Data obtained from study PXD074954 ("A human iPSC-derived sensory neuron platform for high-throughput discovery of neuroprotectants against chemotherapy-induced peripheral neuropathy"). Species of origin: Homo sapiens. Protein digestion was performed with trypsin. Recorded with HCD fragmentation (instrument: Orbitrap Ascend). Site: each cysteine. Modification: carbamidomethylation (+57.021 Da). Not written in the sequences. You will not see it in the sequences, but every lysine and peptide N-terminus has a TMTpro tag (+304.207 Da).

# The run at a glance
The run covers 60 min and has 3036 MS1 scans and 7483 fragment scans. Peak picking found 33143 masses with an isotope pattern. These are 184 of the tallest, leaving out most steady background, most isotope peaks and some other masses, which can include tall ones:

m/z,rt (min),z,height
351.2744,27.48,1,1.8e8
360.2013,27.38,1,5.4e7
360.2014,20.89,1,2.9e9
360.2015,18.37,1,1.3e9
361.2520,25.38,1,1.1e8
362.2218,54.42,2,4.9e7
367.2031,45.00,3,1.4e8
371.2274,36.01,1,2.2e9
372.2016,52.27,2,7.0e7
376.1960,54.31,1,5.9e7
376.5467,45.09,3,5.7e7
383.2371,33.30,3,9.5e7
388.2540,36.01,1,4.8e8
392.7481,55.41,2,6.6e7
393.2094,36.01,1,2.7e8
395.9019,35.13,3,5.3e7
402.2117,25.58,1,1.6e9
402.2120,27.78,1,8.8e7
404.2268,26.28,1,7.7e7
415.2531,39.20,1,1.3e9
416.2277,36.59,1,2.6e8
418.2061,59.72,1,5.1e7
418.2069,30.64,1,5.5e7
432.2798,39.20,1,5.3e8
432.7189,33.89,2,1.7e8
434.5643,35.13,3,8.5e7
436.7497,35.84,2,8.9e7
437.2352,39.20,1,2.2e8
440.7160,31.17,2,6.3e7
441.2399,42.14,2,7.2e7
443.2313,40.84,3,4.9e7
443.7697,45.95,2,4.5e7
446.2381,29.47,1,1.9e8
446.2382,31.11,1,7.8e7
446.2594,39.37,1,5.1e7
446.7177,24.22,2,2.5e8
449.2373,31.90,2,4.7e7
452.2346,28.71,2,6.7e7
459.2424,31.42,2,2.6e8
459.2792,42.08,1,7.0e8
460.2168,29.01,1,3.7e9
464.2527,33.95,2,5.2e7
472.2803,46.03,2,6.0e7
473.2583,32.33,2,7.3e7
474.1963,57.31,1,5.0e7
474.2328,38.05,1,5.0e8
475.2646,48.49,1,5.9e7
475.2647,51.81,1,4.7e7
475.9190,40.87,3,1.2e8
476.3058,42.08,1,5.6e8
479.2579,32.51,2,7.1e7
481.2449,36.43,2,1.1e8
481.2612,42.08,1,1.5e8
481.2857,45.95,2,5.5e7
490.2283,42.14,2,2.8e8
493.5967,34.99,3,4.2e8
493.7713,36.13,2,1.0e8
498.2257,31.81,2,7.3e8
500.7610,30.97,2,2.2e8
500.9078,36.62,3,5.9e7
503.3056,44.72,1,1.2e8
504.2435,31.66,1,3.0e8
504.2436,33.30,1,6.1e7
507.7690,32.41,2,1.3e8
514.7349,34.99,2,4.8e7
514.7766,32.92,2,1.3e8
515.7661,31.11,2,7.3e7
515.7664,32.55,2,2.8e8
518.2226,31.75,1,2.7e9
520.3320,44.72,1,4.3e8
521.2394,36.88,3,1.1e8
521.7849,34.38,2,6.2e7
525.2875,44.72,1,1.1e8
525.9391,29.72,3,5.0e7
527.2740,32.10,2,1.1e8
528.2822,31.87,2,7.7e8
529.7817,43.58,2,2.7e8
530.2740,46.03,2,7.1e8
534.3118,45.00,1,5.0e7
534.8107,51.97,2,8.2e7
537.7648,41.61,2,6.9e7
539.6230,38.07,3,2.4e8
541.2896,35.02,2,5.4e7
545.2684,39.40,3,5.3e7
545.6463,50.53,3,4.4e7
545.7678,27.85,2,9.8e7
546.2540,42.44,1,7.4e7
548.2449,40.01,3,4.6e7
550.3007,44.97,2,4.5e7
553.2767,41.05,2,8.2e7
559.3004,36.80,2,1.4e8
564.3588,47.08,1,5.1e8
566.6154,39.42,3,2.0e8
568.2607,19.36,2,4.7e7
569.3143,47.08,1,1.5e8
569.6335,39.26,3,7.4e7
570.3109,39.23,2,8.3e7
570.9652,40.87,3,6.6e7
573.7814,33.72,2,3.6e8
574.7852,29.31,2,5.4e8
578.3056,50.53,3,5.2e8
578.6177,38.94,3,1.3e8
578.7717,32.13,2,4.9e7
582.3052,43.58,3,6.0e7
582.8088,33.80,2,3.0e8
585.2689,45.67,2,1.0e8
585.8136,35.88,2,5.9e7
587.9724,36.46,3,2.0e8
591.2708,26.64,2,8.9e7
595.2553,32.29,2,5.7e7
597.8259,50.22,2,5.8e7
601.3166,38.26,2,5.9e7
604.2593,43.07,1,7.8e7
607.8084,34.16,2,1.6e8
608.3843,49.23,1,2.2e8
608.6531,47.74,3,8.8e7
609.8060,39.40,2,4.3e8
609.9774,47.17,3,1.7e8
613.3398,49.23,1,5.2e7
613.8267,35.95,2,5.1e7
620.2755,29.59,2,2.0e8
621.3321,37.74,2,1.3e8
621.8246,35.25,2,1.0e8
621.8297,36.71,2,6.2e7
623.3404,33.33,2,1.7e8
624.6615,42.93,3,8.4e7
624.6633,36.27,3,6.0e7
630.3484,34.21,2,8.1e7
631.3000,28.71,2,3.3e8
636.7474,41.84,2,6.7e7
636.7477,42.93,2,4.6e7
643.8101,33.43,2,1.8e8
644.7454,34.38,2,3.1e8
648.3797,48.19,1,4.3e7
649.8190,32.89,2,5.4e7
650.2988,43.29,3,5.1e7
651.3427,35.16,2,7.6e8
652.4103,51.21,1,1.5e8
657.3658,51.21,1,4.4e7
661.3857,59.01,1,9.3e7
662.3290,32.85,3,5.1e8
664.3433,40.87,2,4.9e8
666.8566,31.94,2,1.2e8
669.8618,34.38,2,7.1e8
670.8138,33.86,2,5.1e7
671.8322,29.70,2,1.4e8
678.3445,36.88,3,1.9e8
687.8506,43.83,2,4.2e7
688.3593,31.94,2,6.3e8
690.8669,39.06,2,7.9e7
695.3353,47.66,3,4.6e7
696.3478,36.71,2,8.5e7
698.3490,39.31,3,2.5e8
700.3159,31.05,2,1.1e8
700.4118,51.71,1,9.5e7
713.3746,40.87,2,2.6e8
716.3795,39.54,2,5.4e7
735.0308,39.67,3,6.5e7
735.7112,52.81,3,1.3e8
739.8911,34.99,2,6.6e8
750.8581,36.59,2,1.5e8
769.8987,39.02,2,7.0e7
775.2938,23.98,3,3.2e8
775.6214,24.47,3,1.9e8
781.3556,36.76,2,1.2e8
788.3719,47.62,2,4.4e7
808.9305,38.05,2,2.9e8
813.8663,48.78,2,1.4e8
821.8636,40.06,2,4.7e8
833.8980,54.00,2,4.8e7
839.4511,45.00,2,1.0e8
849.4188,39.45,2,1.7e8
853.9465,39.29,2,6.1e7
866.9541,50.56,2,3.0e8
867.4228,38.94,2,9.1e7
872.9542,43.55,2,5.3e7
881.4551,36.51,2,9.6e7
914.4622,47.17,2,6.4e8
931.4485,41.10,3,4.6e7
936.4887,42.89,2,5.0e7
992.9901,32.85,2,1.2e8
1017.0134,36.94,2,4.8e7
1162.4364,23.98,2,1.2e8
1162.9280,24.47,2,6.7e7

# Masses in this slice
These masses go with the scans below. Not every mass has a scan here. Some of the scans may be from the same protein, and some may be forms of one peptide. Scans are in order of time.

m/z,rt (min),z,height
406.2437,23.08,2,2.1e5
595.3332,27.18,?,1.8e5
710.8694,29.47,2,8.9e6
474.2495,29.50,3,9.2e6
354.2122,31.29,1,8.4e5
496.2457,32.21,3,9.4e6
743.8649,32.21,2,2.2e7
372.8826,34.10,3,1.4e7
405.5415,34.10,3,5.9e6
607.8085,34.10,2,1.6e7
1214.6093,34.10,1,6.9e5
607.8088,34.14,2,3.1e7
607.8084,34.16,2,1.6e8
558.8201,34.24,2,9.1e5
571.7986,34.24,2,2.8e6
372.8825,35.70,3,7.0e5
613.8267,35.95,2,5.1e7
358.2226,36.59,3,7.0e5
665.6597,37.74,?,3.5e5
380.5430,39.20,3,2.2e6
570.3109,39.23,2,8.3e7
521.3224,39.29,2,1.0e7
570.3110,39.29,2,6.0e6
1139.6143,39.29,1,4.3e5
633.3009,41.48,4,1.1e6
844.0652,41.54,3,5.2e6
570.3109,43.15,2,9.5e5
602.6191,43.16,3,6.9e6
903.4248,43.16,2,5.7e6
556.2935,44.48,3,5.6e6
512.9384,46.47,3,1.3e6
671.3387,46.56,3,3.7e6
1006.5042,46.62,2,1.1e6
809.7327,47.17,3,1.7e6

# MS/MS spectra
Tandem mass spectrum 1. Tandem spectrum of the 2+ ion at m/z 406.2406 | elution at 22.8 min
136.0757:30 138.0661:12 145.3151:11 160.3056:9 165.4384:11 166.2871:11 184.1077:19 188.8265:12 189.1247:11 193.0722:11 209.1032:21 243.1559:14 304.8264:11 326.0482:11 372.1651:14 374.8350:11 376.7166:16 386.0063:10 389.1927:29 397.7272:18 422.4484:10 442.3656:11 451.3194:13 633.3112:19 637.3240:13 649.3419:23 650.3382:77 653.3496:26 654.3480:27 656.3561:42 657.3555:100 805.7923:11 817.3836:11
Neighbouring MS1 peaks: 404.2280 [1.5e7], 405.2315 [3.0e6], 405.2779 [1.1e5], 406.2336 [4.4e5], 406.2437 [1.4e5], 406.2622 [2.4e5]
Matched peaks: no assignments
Possible peptides: none found

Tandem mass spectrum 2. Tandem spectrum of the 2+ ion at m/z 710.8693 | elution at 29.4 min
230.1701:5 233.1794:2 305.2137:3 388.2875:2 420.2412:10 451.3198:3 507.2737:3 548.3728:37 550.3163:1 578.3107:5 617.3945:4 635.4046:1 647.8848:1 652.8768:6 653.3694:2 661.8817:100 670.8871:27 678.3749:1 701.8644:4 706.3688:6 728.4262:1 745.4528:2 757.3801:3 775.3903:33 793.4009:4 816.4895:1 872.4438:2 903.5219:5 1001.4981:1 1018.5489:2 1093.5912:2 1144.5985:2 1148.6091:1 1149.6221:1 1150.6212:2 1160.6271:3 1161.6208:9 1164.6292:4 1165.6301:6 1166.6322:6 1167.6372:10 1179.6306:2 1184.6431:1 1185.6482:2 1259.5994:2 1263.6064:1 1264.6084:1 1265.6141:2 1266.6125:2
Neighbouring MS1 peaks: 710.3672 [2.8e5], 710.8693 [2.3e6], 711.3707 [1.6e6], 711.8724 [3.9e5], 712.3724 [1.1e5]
Matched peaks: 305.2137 is intact tag, 420.2412 is b1, 451.3198 is y1, 507.2737 is b2, 548.3728 is y2, 550.3163 is a3, 578.3107 is b3, 617.3945 is y3-H3PO4, 661.8817 is precursor-H3PO4++, 678.3749 is a4, 701.8644 is precursor-H2O++, 706.3688 is b4, 745.4528 is y4-H3PO4, 775.3903 is b5-H3PO4, 816.4895 is y5-H3PO4, 872.4438 is b6-H3PO4, 903.5219 is y6-H3PO4, 1001.4981 is y6
Possible peptides:
1. DSAQS[Phospho]PK (near certain)

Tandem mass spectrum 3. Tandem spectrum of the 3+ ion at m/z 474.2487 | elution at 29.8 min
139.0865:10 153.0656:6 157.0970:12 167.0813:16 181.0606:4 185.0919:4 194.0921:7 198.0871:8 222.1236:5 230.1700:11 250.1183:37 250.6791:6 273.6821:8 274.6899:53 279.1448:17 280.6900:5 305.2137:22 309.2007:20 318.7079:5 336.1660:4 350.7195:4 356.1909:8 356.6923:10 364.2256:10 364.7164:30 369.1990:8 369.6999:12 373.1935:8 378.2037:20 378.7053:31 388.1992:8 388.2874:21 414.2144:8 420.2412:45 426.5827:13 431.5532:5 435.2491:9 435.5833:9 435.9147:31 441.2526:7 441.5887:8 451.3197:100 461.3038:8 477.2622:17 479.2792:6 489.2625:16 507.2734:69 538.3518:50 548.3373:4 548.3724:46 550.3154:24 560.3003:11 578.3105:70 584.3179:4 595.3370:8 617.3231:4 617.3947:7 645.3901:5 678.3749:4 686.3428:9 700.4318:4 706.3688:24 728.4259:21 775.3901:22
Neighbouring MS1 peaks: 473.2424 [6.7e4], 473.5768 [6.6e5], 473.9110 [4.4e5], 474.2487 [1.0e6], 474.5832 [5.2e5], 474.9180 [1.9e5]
The same neutral mass as scan 2, at another charge and at about the same time. Recurring here: that scan's b1, b2, b3, b4, y1 and y2.
Matched peaks: 274.6899 is y2++, 305.2137 is intact tag, 309.2007 is y3-H3PO4++, 420.2412 is b1, 441.5887 is precursor-H3PO4+++, 451.3197 is y1, 479.2792 is a2, 489.2625 is b2-H2O, 507.2734 is b2, 548.3724 is y2, 550.3154 is a3, 560.3003 is b3-H2O, 578.3105 is b3, 617.3947 is y3-H3PO4, 678.3749 is a4, 706.3688 is b4, 775.3901 is b5-H3PO4
Possible peptides:
1. DSAQS[Phospho]PK (near certain)

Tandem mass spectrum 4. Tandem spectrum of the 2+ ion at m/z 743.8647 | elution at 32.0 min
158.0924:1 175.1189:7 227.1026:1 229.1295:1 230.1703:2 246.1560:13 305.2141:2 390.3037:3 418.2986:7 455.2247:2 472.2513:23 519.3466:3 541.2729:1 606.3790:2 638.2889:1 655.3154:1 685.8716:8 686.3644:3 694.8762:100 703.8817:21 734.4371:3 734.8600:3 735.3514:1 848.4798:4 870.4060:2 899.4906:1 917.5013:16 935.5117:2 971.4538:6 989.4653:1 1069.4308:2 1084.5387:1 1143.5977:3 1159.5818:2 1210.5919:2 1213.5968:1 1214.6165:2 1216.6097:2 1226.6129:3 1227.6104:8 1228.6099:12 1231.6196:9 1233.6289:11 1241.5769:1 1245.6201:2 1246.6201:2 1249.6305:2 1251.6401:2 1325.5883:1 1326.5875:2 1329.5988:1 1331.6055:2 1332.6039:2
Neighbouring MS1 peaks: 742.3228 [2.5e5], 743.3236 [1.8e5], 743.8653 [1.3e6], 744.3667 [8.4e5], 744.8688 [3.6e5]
Matched peaks: 158.0924 is y1-NH3, 175.1189 is y1, 227.1026 is int. PE, 229.1295 is y2-NH3, 246.1560 is y2, 305.2141 is intact tag, 390.3037 is a1, 418.2986 is b1, 455.2247 is y4-NH3, 472.2513 is y4, 519.3466 is b2, 541.2729 is y5-H3PO4, 606.3790 is b3, 655.3154 is y6-H3PO4, 694.8762 is precursor-H3PO4++, 734.4371 is b4, 734.8600 is precursor-H2O++, 735.3514 is precursor-NH3++, 848.4798 is b5, 870.4060 is y8-H3PO4, 917.5013 is b6-H3PO4, 971.4538 is y9-H3PO4, 1069.4308 is y9, 1143.5977 is b8-H3PO4, 1241.5769 is b8
Possible peptides:
1. ITSQNS[Phospho]PEAR (near certain)

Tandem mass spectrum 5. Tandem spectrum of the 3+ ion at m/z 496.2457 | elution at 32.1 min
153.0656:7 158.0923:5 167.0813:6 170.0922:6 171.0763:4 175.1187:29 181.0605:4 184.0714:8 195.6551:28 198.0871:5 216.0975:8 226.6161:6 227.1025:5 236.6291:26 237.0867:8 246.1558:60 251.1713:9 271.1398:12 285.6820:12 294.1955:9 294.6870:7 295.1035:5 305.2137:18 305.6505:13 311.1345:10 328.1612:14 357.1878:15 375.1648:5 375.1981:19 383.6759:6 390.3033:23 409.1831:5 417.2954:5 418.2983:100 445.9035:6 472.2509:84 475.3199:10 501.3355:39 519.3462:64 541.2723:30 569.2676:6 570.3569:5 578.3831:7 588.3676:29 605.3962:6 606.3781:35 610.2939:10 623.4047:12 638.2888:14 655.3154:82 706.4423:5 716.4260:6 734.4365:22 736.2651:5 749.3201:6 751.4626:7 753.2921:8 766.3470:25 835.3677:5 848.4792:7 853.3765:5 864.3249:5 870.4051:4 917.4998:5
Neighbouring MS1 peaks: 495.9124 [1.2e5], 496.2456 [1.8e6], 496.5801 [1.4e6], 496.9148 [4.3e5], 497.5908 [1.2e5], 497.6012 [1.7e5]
Same neutral mass as scan 4, in a different charge state and at about the same time. The peaks in common include that scan's b1, b2, b3, b4, b5, y1, y2 and y4.
Matched peaks: 158.0923 is y1-NH3, 175.1187 is y1, 198.0871 is int. SQ-H2O, 216.0975 is int. SQ, 227.1025 is int. PE, 236.6291 is y4++, 246.1558 is y2, 271.1398 is y5-H3PO4++, 305.2137 is intact tag, 328.1612 is y6-H3PO4++, 357.1878 is y3-H2O, 375.1981 is y3, 390.3033 is a1, 418.2983 is b1, 472.2509 is y4, 501.3355 is b2-H2O, 519.3462 is b2, 541.2723 is y5-H3PO4, 578.3831 is a3, 588.3676 is b3-H2O, 606.3781 is b3, 655.3154 is y6-H3PO4, 706.4423 is a4, 716.4260 is b4-H2O, 734.4365 is b4, 736.2651 is y6-NH3, 753.2921 is y6, 848.4792 is b5, 864.3249 is y7-NH3, 870.4051 is y8-H3PO4, 917.4998 is b6-H3PO4
Possible peptides:
1. ITSQNS[Phospho]PEAR (near certain)

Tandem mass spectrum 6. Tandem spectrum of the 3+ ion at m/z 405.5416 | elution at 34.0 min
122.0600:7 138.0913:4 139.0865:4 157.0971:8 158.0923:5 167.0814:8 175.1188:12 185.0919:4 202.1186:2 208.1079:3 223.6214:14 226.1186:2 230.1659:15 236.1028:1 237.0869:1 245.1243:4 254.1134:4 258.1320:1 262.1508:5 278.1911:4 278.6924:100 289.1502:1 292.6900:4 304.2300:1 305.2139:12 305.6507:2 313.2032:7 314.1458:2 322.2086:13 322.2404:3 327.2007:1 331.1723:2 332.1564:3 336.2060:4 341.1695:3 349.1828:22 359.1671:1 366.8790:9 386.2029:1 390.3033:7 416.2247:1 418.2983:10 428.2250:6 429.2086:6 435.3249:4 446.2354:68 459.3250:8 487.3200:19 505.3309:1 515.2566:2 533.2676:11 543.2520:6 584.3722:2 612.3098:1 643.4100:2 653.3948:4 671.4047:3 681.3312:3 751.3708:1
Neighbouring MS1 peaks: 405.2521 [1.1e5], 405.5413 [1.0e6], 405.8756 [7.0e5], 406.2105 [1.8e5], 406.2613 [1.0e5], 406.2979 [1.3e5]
Matched peaks: 157.0971 is int. PS-CO, 158.0923 is y1-NH3, 167.0814 is int. PS-H2O, 175.1188 is y1, 185.0919 is int. PS, 223.6214 is y4++, 245.1243 is y2-NH3, 258.1320 is y5-H2O++, 262.1508 is y2, 305.2139 is intact tag, 331.1723 is y3-H2O, 332.1564 is y3-NH3, 349.1828 is y3, 390.3033 is a1, 418.2983 is b1, 428.2250 is y4-H2O, 429.2086 is y4-NH3, 446.2354 is y4, 487.3200 is b2-H3PO4, 515.2566 is y5-H2O, 533.2676 is y5, 584.3722 is b3-H3PO4, 612.3098 is y6-H2O, 671.4047 is b4-H3PO4, 751.3708 is b4-H2O
Possible peptides:
1. LS[Phospho]PSPSSR (very likely)
2. LSPS[Phospho]PSSR (long shot)
The fragments leave the site open.

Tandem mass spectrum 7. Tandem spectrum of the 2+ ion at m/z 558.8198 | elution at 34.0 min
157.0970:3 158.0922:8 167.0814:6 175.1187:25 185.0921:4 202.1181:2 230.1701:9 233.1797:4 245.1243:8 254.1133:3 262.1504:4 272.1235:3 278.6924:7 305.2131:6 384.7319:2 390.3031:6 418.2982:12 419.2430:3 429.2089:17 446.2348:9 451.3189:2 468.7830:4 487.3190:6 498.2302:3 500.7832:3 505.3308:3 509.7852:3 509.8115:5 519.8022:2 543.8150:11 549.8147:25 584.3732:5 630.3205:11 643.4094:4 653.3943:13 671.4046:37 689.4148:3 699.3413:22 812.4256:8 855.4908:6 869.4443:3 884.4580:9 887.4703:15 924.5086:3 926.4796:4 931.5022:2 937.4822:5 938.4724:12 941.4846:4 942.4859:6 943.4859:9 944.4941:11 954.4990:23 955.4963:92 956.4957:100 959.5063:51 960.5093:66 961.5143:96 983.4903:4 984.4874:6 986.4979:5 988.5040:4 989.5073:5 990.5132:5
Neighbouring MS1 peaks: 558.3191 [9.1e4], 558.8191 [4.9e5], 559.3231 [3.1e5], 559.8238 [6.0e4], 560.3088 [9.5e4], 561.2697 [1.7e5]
Matched peaks: 158.0922 is y1-NH3, 175.1187 is y1, 245.1243 is y2-NH3, 254.1133 is int. S[Dehydrated]PS, 262.1504 is y2, 272.1235 is int. SPS, 305.2131 is intact tag, 390.3031 is a1, 418.2982 is b1, 429.2089 is y4-NH3, 446.2348 is y4, 487.3190 is b2, 549.8147 is precursor-H2O++, 584.3732 is b3, 630.3205 is y6, 643.4094 is a4, 653.3943 is b4-H2O, 671.4046 is b4, 699.3413 is y7, 855.4908 is b6, 924.5086 is b7-H2O
Possible peptides:
1. LS[Dehydrated]PSPSSR (toss-up)
2. LSPS[Dehydrated]PSSR (toss-up)
The fragments leave the site open.

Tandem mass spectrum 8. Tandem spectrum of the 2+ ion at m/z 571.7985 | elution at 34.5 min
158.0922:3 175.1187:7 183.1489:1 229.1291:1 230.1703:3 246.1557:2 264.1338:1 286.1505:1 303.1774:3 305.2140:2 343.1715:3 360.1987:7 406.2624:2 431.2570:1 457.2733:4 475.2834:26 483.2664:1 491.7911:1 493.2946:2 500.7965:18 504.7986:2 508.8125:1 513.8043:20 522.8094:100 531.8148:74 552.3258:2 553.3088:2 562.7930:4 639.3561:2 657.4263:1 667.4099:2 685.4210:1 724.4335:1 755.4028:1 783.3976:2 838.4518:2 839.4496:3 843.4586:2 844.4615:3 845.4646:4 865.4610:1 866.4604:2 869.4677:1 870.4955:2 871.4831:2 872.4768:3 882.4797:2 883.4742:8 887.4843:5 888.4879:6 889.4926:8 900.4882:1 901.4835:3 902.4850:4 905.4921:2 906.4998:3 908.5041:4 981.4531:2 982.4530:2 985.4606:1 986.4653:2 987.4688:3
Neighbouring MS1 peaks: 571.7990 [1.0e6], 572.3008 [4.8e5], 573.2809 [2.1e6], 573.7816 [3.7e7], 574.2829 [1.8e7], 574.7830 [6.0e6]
Matched peaks: 158.0922 is y1-NH3, 175.1187 is y1, 229.1291 is y2-NH3, 246.1557 is y2, 286.1505 is y3-NH3, 303.1774 is y3, 305.2140 is intact tag, 343.1715 is y4-NH3, 360.1987 is y4, 406.2624 is b1, 475.2834 is b2-H3PO4, 522.8094 is precursor-H3PO4++, 553.3088 is y6-NH3, 562.7930 is precursor-H2O++, 639.3561 is y7-H3PO4, 685.4210 is b4-H3PO4, 755.4028 is a4, 783.3976 is b4, 870.4955 is b7-H3PO4
Possible peptides:
1. TS[Phospho]PLGGAR (near certain)

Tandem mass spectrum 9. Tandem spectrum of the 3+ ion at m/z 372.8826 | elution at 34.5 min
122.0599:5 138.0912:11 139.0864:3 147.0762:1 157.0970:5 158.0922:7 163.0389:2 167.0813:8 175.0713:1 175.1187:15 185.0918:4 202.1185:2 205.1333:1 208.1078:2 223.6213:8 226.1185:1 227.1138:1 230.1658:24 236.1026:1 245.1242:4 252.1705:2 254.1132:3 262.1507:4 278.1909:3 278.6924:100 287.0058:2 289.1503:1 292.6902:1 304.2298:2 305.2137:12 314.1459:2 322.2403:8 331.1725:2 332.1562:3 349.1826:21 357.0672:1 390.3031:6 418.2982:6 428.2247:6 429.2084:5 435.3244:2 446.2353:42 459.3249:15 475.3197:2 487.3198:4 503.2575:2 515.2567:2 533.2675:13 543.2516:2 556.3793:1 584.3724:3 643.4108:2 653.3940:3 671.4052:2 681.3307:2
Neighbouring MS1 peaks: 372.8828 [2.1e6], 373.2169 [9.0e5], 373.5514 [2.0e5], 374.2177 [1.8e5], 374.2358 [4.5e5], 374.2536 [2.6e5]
Relative to scan 6, the neutral mass is about 97.98 Da lighter. Shared peaks include scan 6's b1, y1, y2, y3, y4, y4++ and y5.
Matched peaks: 139.0864 is int. S[Dehydrated]P-CO, 147.0762 is int. SS-CO, 157.0970 is int. PS-CO, 158.0922 is y1-NH3, 167.0813 is int. S[Dehydrated]P, 175.0713 is int. SS, 175.1187 is y1, 185.0918 is int. PS, 223.6213 is y4++, 236.1026 is int. S[Dehydrated]PS-H2O, 245.1242 is y2-NH3, 254.1132 is int. S[Dehydrated]PS, 262.1507 is y2, 305.2137 is intact tag, 331.1725 is y3-H2O, 332.1562 is y3-NH3, 349.1826 is y3, 390.3031 is a1, 418.2982 is b1, 428.2247 is y4-H2O, 429.2084 is y4-NH3, 446.2353 is y4, 459.3249 is a2, 487.3198 is b2, 515.2567 is y5-H2O, 533.2675 is y5, 556.3793 is a3, 584.3724 is b3, 643.4108 is a4, 653.3940 is b4-H2O, 671.4052 is b4, 681.3307 is y7-H2O
Possible peptides:
1. LS[Dehydrated]PSPSSR (very likely)

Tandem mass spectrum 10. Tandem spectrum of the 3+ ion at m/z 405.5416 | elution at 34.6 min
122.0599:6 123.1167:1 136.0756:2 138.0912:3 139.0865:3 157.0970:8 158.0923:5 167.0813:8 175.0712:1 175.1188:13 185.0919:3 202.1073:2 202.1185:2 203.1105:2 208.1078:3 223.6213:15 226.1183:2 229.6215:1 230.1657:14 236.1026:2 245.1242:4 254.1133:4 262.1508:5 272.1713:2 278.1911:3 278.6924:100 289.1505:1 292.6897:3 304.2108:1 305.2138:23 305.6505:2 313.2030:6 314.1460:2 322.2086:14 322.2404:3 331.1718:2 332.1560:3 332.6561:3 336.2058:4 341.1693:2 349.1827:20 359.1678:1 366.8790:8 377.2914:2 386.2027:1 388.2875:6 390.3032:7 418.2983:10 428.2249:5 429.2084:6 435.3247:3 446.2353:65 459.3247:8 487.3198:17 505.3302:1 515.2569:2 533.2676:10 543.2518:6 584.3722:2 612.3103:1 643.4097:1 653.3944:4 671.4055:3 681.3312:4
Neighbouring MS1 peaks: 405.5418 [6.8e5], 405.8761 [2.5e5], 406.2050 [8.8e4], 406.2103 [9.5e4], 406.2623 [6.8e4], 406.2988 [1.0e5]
The same precursor as scan 6. Shared peaks include that scan's b1, y1, y2, y3, y4, y4++ and y5.
Matched peaks: 157.0970 is int. PS-CO, 158.0923 is y1-NH3, 167.0813 is int. PS-H2O, 175.0712 is int. SS, 175.1188 is y1, 185.0919 is int. PS, 223.6213 is y4++, 245.1242 is y2-NH3, 262.1508 is y2, 305.2138 is intact tag, 331.1718 is y3-H2O, 332.1560 is y3-NH3, 349.1827 is y3, 390.3032 is a1, 418.2983 is b1, 428.2249 is y4-H2O, 429.2084 is y4-NH3, 446.2353 is y4, 487.3198 is b2-H3PO4, 515.2569 is y5-H2O, 533.2676 is y5, 584.3722 is b3-H3PO4, 612.3103 is y6-H2O, 671.4055 is b4-H3PO4
Possible peptides:
1. LS[Phospho]PSPSSR (very likely)
2. LSPS[Phospho]PSSR (long shot)
The fragments leave the site open.

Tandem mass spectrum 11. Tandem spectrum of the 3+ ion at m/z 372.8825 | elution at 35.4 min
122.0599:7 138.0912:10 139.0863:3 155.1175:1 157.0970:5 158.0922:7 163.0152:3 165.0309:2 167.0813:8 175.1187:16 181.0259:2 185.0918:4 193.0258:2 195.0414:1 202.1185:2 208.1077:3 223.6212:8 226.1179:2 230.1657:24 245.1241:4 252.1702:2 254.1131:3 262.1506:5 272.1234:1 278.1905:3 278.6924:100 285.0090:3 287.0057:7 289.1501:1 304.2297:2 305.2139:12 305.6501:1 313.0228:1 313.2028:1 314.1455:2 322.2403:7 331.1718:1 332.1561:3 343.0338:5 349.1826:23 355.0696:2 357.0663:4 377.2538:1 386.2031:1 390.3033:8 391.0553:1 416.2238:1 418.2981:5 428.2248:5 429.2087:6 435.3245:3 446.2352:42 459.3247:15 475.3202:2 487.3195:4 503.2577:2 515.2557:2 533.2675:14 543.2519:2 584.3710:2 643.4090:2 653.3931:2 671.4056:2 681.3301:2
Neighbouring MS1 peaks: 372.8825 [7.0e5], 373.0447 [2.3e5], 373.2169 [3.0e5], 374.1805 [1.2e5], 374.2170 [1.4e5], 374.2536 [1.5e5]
Same precursor as scan 9. The peaks in common include scan 9's b3, b4, y1, y2, y3, y4, y4++ and y5.
Matched peaks: 139.0863 is int. S[Dehydrated]P-CO, 157.0970 is int. PS-CO, 158.0922 is y1-NH3, 167.0813 is int. S[Dehydrated]P, 175.1187 is y1, 185.0918 is int. PS, 223.6212 is y4++, 245.1241 is y2-NH3, 254.1131 is int. S[Dehydrated]PS, 262.1506 is y2, 272.1234 is int. SPS, 305.2139 is intact tag, 331.1718 is y3-H2O, 332.1561 is y3-NH3, 349.1826 is y3, 390.3033 is a1, 418.2981 is b1, 428.2248 is y4-H2O, 429.2087 is y4-NH3, 446.2352 is y4, 459.3247 is a2, 487.3195 is b2, 515.2557 is y5-H2O, 533.2675 is y5, 584.3710 is b3, 643.4090 is a4, 653.3931 is b4-H2O, 671.4056 is b4, 681.3301 is y7-H2O
Possible peptides:
1. LS[Dehydrated]PSPSSR (very likely)

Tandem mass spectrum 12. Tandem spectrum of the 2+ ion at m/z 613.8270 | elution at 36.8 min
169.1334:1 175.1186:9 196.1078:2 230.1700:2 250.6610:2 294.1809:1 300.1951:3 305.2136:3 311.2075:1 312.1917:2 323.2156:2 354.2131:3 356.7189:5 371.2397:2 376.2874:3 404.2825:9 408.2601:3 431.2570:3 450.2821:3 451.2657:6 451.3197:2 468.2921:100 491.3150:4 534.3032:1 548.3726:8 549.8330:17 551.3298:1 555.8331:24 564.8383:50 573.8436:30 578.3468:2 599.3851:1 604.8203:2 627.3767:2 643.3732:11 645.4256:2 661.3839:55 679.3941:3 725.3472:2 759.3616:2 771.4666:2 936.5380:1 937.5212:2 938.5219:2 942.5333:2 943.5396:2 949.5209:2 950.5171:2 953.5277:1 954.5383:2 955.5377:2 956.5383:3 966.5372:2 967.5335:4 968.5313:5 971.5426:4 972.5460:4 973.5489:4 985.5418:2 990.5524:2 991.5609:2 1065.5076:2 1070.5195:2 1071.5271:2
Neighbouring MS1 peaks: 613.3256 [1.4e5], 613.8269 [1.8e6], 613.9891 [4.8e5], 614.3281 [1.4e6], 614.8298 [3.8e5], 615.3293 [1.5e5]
Matched peaks: 175.1186 is y1, 294.1809 is int. PPV, 305.2136 is intact tag, 354.2131 is y3-NH3, 371.2397 is y3, 376.2874 is a1, 404.2825 is b1, 450.2821 is y4-H2O, 451.2657 is y4-NH3, 468.2921 is y4, 491.3150 is b2, 551.3298 is y5-H3PO4, 564.8383 is precursor-H3PO4++, 578.3468 is b3, 604.8203 is precursor-H2O++, 661.3839 is b4-H3PO4, 759.3616 is b4
Possible peptides:
1. VSST[Phospho]PPVR (near certain)

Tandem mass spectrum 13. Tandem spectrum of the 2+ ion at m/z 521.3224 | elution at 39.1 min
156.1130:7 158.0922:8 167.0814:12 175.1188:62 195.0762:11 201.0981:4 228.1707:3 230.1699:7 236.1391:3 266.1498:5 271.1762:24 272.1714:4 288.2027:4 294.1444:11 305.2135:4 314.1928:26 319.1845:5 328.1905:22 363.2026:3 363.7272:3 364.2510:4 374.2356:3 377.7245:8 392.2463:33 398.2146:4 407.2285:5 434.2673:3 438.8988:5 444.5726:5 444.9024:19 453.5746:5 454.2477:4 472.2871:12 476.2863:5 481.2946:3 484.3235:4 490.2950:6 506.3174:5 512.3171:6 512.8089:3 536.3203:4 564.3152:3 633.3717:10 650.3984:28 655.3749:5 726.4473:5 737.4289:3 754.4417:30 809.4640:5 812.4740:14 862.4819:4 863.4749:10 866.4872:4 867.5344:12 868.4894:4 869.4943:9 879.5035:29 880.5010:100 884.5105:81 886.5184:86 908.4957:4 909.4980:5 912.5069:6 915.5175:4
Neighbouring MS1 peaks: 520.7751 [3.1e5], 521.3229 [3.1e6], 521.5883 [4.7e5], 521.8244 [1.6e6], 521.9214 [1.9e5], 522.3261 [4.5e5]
Matched peaks: 158.0922 is y1-NH3, 175.1188 is y1, 266.1498 is int. S[Dehydrated]PV, 271.1762 is y2-NH3, 288.2027 is y2, 305.2135 is intact tag, 363.2026 is int. PS[Dehydrated]PV, 364.2510 is a1, 392.2463 is b1, 476.2863 is int. PS[Dehydrated]PVL, 484.3235 is y4, 512.3171 is precursor-H2O++, 512.8089 is precursor-NH3++, 536.3203 is y5-NH3, 633.3717 is y6-NH3, 650.3984 is y6, 655.3749 is b4, 726.4473 is a5, 754.4417 is b5
Possible peptides:
1. SPS[Dehydrated]PVLR (very likely)

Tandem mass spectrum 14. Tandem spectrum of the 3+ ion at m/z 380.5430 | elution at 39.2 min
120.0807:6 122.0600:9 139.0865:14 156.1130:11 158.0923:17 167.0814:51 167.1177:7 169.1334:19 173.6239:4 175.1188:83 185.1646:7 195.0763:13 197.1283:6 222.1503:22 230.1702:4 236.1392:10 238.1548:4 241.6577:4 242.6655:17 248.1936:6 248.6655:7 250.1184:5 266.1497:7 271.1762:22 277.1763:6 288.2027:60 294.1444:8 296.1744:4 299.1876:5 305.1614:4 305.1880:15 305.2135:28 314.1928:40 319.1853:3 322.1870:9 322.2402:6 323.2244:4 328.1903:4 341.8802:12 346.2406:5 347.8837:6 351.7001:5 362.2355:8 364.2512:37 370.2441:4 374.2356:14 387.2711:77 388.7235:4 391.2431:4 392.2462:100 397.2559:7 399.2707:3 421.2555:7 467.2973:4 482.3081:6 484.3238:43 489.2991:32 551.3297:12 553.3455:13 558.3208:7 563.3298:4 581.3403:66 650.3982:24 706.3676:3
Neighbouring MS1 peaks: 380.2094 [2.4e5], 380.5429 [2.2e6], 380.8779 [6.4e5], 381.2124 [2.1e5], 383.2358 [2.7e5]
Against scan 13, the neutral mass is about 97.98 Da heavier. Recurring here: scan 13's b1, y1, y2 and y4.
Matched peaks: 158.0923 is y1-NH3, 169.1334 is int. PV-CO, 175.1188 is y1, 197.1283 is int. PV, 242.6655 is y4++, 271.1762 is y2-NH3, 277.1763 is y5-H3PO4++, 288.2027 is y2, 305.2135 is intact tag, 347.8837 is precursor-H3PO4+++, 364.2512 is a1, 370.2441 is y3-NH3, 387.2711 is y3, 392.2462 is b1, 467.2973 is y4-NH3, 484.3238 is y4, 489.2991 is b2, 553.3455 is y5-H3PO4, 558.3208 is b3-H3PO4, 650.3982 is y6-H3PO4
Possible peptides:
1. SPS[Phospho]PVLR (near certain)

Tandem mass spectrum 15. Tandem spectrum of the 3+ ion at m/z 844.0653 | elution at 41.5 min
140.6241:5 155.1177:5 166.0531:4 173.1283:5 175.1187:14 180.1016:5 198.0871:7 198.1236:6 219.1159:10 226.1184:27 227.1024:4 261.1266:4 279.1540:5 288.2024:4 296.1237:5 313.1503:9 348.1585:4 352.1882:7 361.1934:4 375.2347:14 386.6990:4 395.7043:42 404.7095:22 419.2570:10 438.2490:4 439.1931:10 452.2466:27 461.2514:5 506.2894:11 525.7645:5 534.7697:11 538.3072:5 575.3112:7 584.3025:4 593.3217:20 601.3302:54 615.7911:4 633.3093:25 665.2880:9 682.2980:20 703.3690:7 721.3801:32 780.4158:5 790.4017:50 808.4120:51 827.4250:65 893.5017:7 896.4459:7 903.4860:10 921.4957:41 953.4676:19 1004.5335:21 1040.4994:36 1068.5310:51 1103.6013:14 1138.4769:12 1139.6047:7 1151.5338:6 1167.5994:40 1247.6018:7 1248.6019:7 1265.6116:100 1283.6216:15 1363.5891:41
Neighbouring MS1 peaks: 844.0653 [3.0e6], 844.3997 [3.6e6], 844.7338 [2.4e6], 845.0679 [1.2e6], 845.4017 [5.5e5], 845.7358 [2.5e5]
Matched peaks: 175.1187 is y1, 198.1236 is int. PQ-CO, 226.1184 is int. PQ, 227.1024 is int. PE, 261.1266 is int. LM[Oxidation], 288.2024 is y2, 313.1503 is int. PQS, 348.1585 is int. SLM[Oxidation], 375.2347 is y3, 419.2570 is b1, 506.2894 is b2, 575.3112 is b3-H2O, 584.3025 is y5-NH3, 593.3217 is b3, 601.3302 is y5, 633.3093 is y12-H3PO4++, 682.2980 is y12++, 703.3690 is b4-H2O, 721.3801 is b4, 780.4158 is a5, 790.4017 is b5-H2O, 808.4120 is b5, 827.4250 is y7, 893.5017 is a6, 896.4459 is y8-H3PO4, 903.4860 is b6-H2O, 921.4957 is b6, 953.4676 is y9-H3PO4, 1004.5335 is b7-CH4SO, 1040.4994 is y10-H3PO4, 1068.5310 is b7, 1103.6013 is b8-CH4SO, 1138.4769 is y10, 1139.6047 is a8, 1167.5994 is b8, 1265.6116 is y12-H3PO4, 1363.5891 is y12
Possible peptides:
1. NSSQSLM[Oxidation]VPQSGS[Phospho]PEPESIR (near certain)

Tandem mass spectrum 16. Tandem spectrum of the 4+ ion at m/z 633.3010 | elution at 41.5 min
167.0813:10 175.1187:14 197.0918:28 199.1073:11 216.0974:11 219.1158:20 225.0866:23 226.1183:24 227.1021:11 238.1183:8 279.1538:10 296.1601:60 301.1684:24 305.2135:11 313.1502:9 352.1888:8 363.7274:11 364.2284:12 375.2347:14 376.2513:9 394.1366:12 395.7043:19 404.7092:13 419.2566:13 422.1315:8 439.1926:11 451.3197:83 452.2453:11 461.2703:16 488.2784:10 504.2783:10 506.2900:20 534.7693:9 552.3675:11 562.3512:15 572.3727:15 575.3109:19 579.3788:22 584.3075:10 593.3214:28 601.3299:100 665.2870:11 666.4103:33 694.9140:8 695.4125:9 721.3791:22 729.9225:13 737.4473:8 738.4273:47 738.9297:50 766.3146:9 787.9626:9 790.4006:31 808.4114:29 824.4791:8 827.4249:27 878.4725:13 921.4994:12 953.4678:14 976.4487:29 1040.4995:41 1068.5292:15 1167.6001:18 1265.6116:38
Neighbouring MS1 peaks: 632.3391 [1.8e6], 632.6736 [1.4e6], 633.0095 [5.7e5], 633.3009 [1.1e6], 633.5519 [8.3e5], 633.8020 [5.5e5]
Same neutral mass as scan 15, at another charge and at about the same time. The peaks in common include scan 15's b5, b6, b7, b8, y1, y3, y5 and y7.
Matched peaks: 175.1187 is y1, 301.1684 is y5++, 305.2135 is intact tag, 313.1502 is int. PQS, 375.2347 is y3, 419.2566 is b1, 488.2784 is b2-H2O, 504.2783 is y4, 506.2900 is b2, 575.3109 is b3-H2O, 584.3075 is y5-NH3, 593.3214 is b3, 601.3299 is y5, 721.3791 is b4, 790.4006 is b5-H2O, 808.4114 is b5, 827.4249 is y7, 921.4994 is b6, 953.4678 is y9-H3PO4, 1040.4995 is y10-H3PO4, 1068.5292 is b7, 1167.6001 is b8, 1265.6116 is y12-H3PO4
Possible peptides:
1. NSSQSLM[Oxidation]VPQSGS[Phospho]PEPESIR (near certain)

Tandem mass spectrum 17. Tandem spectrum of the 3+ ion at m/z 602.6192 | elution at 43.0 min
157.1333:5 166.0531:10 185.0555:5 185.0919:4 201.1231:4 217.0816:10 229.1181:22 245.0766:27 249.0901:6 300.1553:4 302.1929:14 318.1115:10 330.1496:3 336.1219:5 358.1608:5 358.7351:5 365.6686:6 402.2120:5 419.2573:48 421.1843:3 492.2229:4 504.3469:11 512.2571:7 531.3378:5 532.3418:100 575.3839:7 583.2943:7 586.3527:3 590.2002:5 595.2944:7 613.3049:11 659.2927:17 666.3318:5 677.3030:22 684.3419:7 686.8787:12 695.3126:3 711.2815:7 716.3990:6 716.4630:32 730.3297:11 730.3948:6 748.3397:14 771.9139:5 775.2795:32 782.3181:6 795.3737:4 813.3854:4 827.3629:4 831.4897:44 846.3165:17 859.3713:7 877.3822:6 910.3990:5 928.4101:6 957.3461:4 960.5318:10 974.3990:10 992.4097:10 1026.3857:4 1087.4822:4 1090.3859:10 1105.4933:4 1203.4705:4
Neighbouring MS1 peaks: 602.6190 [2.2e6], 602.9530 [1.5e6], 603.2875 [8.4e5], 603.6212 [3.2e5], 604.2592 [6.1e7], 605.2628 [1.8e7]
Matched peaks: 166.0531 is y1, 201.1231 is int. LD-CO, 217.0816 is int. DE-CO, 229.1181 is int. LD, 245.0766 is int. DE, 249.0901 is y2-H3PO4, 300.1553 is int. ALD, 336.1219 is y3-H3PO4, 358.1608 is int. LDE, 419.2573 is b1, 492.2229 is y4-H3PO4, 504.3469 is a2, 532.3418 is b2, 575.3839 is a3, 586.3527 is b3-NH3, 590.2002 is y4, 677.3030 is y6-H3PO4, 686.8787 is b10++, 711.2815 is y6-CH4SO, 716.4630 is b4, 730.3948 is b11++, 748.3397 is y7-H3PO4, 771.9139 is b12-H3PO4++, 775.2795 is y6, 782.3181 is y7-CH4SO, 831.4897 is b5, 846.3165 is y7, 877.3822 is y8-H3PO4, 957.3461 is y8-H2O, 960.5318 is b6, 992.4097 is y9-H3PO4, 1026.3857 is y9-CH4SO, 1090.3859 is y9, 1105.4933 is y10-H3PO4, 1203.4705 is y10
Possible peptides:
1. NLALDEAGQRST[Phospho]M[Oxidation] (very likely)
2. NLALDEAGQRS[Phospho]TM[Oxidation] (long shot)
The fragments leave the site open.

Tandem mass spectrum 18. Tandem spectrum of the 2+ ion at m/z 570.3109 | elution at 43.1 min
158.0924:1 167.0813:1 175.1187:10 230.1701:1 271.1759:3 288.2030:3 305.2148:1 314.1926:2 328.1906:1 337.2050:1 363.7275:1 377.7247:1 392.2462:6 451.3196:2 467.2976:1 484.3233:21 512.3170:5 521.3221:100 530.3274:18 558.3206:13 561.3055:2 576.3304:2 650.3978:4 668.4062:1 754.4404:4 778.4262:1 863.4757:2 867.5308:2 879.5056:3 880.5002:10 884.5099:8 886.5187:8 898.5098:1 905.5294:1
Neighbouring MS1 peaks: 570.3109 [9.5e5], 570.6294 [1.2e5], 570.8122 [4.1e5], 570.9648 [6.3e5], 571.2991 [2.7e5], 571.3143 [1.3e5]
The same neutral mass as scan 14, at another charge, but 4 min later. Recurring here: scan 14's b1, y1, y2 and y4.
Matched peaks: 158.0924 is y1-NH3, 175.1187 is y1, 271.1759 is y2-NH3, 288.2030 is y2, 305.2148 is intact tag, 392.2462 is b1, 467.2976 is y4-NH3, 484.3233 is y4, 521.3221 is precursor-H3PO4++, 558.3206 is b3-H3PO4, 561.3055 is precursor-H2O++, 650.3978 is y6-H3PO4, 754.4404 is b5-H3PO4, 867.5308 is b6-H3PO4
Possible peptides:
1. SPS[Phospho]PVLR (very likely)

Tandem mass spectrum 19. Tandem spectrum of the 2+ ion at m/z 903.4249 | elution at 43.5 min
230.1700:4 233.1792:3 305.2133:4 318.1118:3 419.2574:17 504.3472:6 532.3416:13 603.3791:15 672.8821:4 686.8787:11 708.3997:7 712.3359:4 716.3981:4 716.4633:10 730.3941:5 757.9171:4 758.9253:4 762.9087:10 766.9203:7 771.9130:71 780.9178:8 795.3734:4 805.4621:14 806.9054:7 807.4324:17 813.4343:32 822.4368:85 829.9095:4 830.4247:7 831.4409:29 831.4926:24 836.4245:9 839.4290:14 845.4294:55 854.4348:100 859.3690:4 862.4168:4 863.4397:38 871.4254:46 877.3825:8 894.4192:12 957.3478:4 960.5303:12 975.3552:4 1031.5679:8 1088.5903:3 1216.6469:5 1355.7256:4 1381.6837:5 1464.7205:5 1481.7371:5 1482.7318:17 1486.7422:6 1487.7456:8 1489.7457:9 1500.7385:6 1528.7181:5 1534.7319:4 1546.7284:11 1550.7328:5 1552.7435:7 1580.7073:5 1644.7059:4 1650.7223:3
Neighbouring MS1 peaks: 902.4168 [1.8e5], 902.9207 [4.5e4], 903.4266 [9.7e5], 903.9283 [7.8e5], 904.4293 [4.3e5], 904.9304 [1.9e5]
The same neutral mass as scan 17, in a different charge state and at about the same time. Shared peaks include scan 17's b1, b2, b4, b5, b6, b10++ and b11++.
Matched peaks: 305.2133 is intact tag, 419.2574 is b1, 504.3472 is a2, 532.3416 is b2, 603.3791 is b3, 686.8787 is b10++, 716.4633 is b4, 730.3941 is b11++, 771.9130 is b12-H3PO4++, 831.4926 is b5, 854.4348 is precursor-H3PO4++, 871.4254 is precursor-CH4SO++, 877.3825 is y8-H3PO4, 894.4192 is precursor-H2O++, 957.3478 is y8-H2O, 960.5303 is b6, 975.3552 is y8, 1031.5679 is b7, 1088.5903 is b8, 1216.6469 is b9, 1355.7256 is b10-NH3
Possible peptides:
1. NLALDEAGQRST[Phospho]M[Oxidation] (very likely)
2. NLALDEAGQRS[Phospho]TM[Oxidation] (long shot)
The fragments leave the site open.

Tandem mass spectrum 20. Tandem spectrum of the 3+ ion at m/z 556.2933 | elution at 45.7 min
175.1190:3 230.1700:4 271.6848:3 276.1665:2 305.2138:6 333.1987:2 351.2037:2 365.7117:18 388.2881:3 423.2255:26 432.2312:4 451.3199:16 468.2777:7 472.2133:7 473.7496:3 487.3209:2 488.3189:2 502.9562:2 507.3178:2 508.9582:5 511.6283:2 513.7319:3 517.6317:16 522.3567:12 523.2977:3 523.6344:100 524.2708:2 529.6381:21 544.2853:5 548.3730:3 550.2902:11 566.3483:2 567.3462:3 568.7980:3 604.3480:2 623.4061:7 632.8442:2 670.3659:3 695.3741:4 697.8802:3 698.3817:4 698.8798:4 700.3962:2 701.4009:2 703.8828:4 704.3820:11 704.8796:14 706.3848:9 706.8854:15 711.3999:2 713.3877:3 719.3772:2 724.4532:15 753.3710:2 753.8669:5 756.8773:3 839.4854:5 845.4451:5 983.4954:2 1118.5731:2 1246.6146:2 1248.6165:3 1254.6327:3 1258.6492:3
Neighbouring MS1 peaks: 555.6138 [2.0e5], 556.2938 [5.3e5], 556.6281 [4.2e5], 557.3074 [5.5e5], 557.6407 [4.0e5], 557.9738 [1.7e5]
Matched peaks: 305.2138 is intact tag, 365.7117 is b4-H3PO4++, 423.2255 is b5-H3PO4++, 451.3199 is y1, 472.2133 is b5++, 473.7496 is b6-H3PO4++, 513.7319 is b6-H2O++, 522.3567 is y2, 523.6344 is precursor-H3PO4+++, 524.2708 is b7-H3PO4++, 550.2902 is precursor-H2O+++, 623.4061 is y3, 724.4532 is y4, 839.4854 is y5, 845.4451 is b5-H3PO4, 1118.5731 is b8-H3PO4
Possible peptides:
1. REGT[Phospho]DTTAK (near certain)

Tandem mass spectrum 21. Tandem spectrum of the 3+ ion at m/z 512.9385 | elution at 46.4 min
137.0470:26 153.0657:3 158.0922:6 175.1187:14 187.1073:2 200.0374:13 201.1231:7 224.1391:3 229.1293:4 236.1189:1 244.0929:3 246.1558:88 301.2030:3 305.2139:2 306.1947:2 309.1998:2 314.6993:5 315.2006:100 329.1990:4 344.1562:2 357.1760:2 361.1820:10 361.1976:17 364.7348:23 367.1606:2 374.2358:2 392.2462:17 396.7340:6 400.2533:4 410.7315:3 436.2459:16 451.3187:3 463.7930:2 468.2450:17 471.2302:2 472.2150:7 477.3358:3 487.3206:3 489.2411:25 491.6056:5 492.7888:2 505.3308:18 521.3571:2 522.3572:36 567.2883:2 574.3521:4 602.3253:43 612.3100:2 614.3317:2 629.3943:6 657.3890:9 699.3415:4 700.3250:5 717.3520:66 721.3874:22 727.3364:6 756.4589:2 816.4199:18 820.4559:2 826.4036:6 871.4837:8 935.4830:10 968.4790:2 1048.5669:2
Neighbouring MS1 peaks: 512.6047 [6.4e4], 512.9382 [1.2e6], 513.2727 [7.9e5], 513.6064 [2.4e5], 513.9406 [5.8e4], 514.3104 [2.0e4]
Matched peaks: 158.0922 is y1-NH3, 175.1187 is y1, 229.1293 is y2-NH3, 236.1189 is y4-H2O++, 244.0929 is int. QD, 246.1558 is y2, 305.2139 is intact tag, 344.1562 is y3-NH3, 357.1760 is int. DLQ, 361.1820 is y3, 392.2462 is b1, 471.2302 is y4-H2O, 472.2150 is y4-NH3, 477.3358 is a2, 487.3206 is b2-H2O, 489.2411 is y4, 491.6056 is precursor-CH4SO+++, 505.3308 is b2, 574.3521 is b3, 602.3253 is y5, 657.3890 is b4-CH4SO, 699.3415 is y6-H2O, 700.3250 is y6-NH3, 717.3520 is y6, 721.3874 is b4, 756.4589 is b5-CH4SO, 816.4199 is y7, 820.4559 is b5, 871.4837 is b6-CH4SO, 935.4830 is b6, 968.4790 is y9-CH4SO, 1048.5669 is b7
Possible peptides:
1. SLS[Dehydrated]M[Oxidation]VDLQDAR (very likely)

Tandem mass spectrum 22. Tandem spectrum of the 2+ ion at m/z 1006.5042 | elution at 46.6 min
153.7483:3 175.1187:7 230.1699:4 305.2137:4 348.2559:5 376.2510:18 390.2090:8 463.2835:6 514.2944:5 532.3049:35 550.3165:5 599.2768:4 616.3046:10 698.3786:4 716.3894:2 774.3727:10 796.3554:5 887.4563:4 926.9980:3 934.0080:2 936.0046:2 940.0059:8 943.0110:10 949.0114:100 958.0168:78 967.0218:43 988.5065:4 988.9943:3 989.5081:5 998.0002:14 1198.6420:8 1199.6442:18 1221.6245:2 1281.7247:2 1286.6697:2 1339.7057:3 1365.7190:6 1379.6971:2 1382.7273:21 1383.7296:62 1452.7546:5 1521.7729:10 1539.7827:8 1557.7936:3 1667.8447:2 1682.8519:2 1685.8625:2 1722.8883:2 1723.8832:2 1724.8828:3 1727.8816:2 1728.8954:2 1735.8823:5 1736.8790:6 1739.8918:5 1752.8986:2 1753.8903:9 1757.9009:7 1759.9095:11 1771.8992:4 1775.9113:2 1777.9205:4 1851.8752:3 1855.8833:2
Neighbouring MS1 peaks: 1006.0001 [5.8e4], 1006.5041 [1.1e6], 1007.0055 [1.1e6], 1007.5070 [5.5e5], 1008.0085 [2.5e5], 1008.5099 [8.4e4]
Matched peaks: 175.1187 is y1, 305.2137 is intact tag, 348.2559 is a1, 376.2510 is b1, 390.2090 is y3, 463.2835 is b2, 532.3049 is b3-H3PO4, 599.2768 is y5-NH3, 616.3046 is y5, 716.3894 is b5-H3PO4, 774.3727 is y7, 796.3554 is b5-H2O, 887.4563 is y8, 988.5065 is y9, 989.5081 is y9 M+1, 1198.6420 is y11, 1382.7273 is y13
Possible peptides:
1. ASS[Phospho]PSPLTIGTPESQR (near certain)

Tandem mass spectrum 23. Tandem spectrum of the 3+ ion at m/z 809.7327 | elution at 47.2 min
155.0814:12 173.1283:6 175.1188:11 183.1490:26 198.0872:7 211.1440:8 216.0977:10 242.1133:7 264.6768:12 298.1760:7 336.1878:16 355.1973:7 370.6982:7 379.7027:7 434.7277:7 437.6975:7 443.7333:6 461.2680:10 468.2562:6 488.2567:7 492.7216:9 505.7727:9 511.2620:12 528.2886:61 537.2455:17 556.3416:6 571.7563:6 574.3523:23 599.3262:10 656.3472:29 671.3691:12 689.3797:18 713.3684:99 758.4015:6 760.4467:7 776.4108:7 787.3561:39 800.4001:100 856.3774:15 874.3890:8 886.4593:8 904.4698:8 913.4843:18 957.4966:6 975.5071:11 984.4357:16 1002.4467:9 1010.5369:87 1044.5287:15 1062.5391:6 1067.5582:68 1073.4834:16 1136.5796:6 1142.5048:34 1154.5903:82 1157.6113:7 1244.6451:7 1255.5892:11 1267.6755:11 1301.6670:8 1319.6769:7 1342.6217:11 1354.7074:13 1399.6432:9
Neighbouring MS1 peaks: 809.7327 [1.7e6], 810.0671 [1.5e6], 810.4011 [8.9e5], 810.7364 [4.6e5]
Matched peaks: 155.0814 is int. GP, 175.1188 is y1, 183.1490 is int. PL-CO, 198.0872 is int. SQ-H2O, 211.1440 is int. PL, 216.0977 is int. SQ, 242.1133 is int. SGP, 298.1760 is int. PLS, 355.1973 is int. LSGP, 461.2680 is b2-H3PO4, 505.7727 is y12++, 511.2620 is y6-NH3, 528.2886 is y6, 574.3523 is b3-H3PO4, 599.3262 is y7, 656.3472 is y8, 689.3797 is b4-H3PO4, 713.3684 is y9, 776.4108 is b5-H3PO4, 787.3561 is b4, 800.4001 is y10, 856.3774 is b5-H2O, 874.3890 is b5, 904.4698 is b6-H3PO4, 913.4843 is y11, 975.5071 is b7-H3PO4, 984.4357 is b6-H2O, 1002.4467 is b6, 1010.5369 is y12, 1062.5391 is b8-H3PO4, 1067.5582 is y13, 1073.4834 is b7, 1136.5796 is y14-H2O, 1142.5048 is b8-H2O, 1154.5903 is y14, 1255.5892 is b9-H2O, 1267.6755 is y15, 1319.6769 is b11-H3PO4, 1342.6217 is b10-H2O, 1354.7074 is y16, 1399.6432 is b11-H2O
Possible peptides:
1. SS[Phospho]IDSQASLSGPLSGGAPGAGAR (toss-up)
2. S[Phospho]SIDSQASLSGPLSGGAPGAGAR (toss-up)
The fragments leave the site open.

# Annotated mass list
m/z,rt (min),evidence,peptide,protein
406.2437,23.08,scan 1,unknown,-
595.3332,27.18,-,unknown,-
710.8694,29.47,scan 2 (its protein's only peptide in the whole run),DSAQS[Phospho]PK,RAB11FIP5 (rests on one peptide)
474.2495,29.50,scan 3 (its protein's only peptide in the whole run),DSAQS[Phospho]PK,RAB11FIP5 (rests on one peptide)
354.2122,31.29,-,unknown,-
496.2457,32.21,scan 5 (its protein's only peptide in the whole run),ITSQNS[Phospho]PEAR,TCEA1 (rests on one peptide)
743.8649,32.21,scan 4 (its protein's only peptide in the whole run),ITSQNS[Phospho]PEAR,TCEA1 (rests on one peptide)
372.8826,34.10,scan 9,LS[Dehydrated]PSPSSR,LMNB2 (or a close relative)
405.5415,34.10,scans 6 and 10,LS[Phospho]PSPSSR (site uncertain),LMNB2 (or a close relative)
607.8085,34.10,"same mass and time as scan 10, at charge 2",LS[Phospho]PSPSSR (site uncertain),LMNB2 (or a close relative)
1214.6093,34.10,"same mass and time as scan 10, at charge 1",LS[Phospho]PSPSSR (site uncertain),LMNB2 (or a close relative)
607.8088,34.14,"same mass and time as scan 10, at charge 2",LS[Phospho]PSPSSR (site uncertain),LMNB2 (or a close relative)
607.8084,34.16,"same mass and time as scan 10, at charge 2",LS[Phospho]PSPSSR (site uncertain),LMNB2 (or a close relative)
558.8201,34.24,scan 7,LS[Dehydrated]PSPSSR (site uncertain),LMNB2 (or a close relative)
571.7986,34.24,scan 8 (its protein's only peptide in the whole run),TS[Phospho]PLGGAR,PROB1 (rests on one peptide)
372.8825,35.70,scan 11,LS[Dehydrated]PSPSSR,LMNB2 (or a close relative)
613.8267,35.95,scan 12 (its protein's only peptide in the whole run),VSST[Phospho]PPVR,PCNX3 (rests on one peptide)
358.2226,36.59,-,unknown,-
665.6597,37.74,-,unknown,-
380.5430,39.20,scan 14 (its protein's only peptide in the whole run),SPS[Phospho]PVLR,EIF4G3 (rests on one peptide)
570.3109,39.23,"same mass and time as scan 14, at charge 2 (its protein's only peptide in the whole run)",SPS[Phospho]PVLR,EIF4G3 (rests on one peptide)
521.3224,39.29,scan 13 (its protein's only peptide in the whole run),SPS[Dehydrated]PVLR,EIF4G3 (rests on one peptide)
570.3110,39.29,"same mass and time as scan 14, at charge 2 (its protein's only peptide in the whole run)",SPS[Phospho]PVLR,EIF4G3 (rests on one peptide)
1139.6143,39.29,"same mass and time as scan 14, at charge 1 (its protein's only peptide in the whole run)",SPS[Phospho]PVLR,EIF4G3 (rests on one peptide)
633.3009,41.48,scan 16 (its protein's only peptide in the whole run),NSSQSLM[Oxidation]VPQSGS[Phospho]PEPESIR,MPDZ (rests on one peptide)
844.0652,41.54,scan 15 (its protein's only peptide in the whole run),NSSQSLM[Oxidation]VPQSGS[Phospho]PEPESIR,MPDZ (rests on one peptide)
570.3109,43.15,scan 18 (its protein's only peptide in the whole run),SPS[Phospho]PVLR,EIF4G3 (rests on one peptide)
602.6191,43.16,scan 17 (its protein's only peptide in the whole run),NLALDEAGQRST[Phospho]M[Oxidation] (site uncertain),CYBRD1 (rests on one peptide)
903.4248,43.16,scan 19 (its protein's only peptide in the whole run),NLALDEAGQRST[Phospho]M[Oxidation] (site uncertain),CYBRD1 (rests on one peptide)
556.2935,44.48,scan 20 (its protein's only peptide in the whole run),REGT[Phospho]DTTAK,DCTN1 (rests on one peptide)
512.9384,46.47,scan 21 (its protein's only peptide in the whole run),SLS[Dehydrated]M[Oxidation]VDLQDAR,DAB2IP (rests on one peptide)
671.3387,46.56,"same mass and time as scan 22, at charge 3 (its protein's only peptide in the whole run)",ASS[Phospho]PSPLTIGTPESQR,DCP1A (rests on one peptide)
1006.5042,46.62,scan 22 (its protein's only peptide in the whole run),ASS[Phospho]PSPLTIGTPESQR,DCP1A (rests on one peptide)
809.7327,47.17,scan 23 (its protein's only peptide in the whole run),SS[Phospho]IDSQASLSGPLSGGAPGAGAR (site uncertain),CCDC85C (rests on one peptide)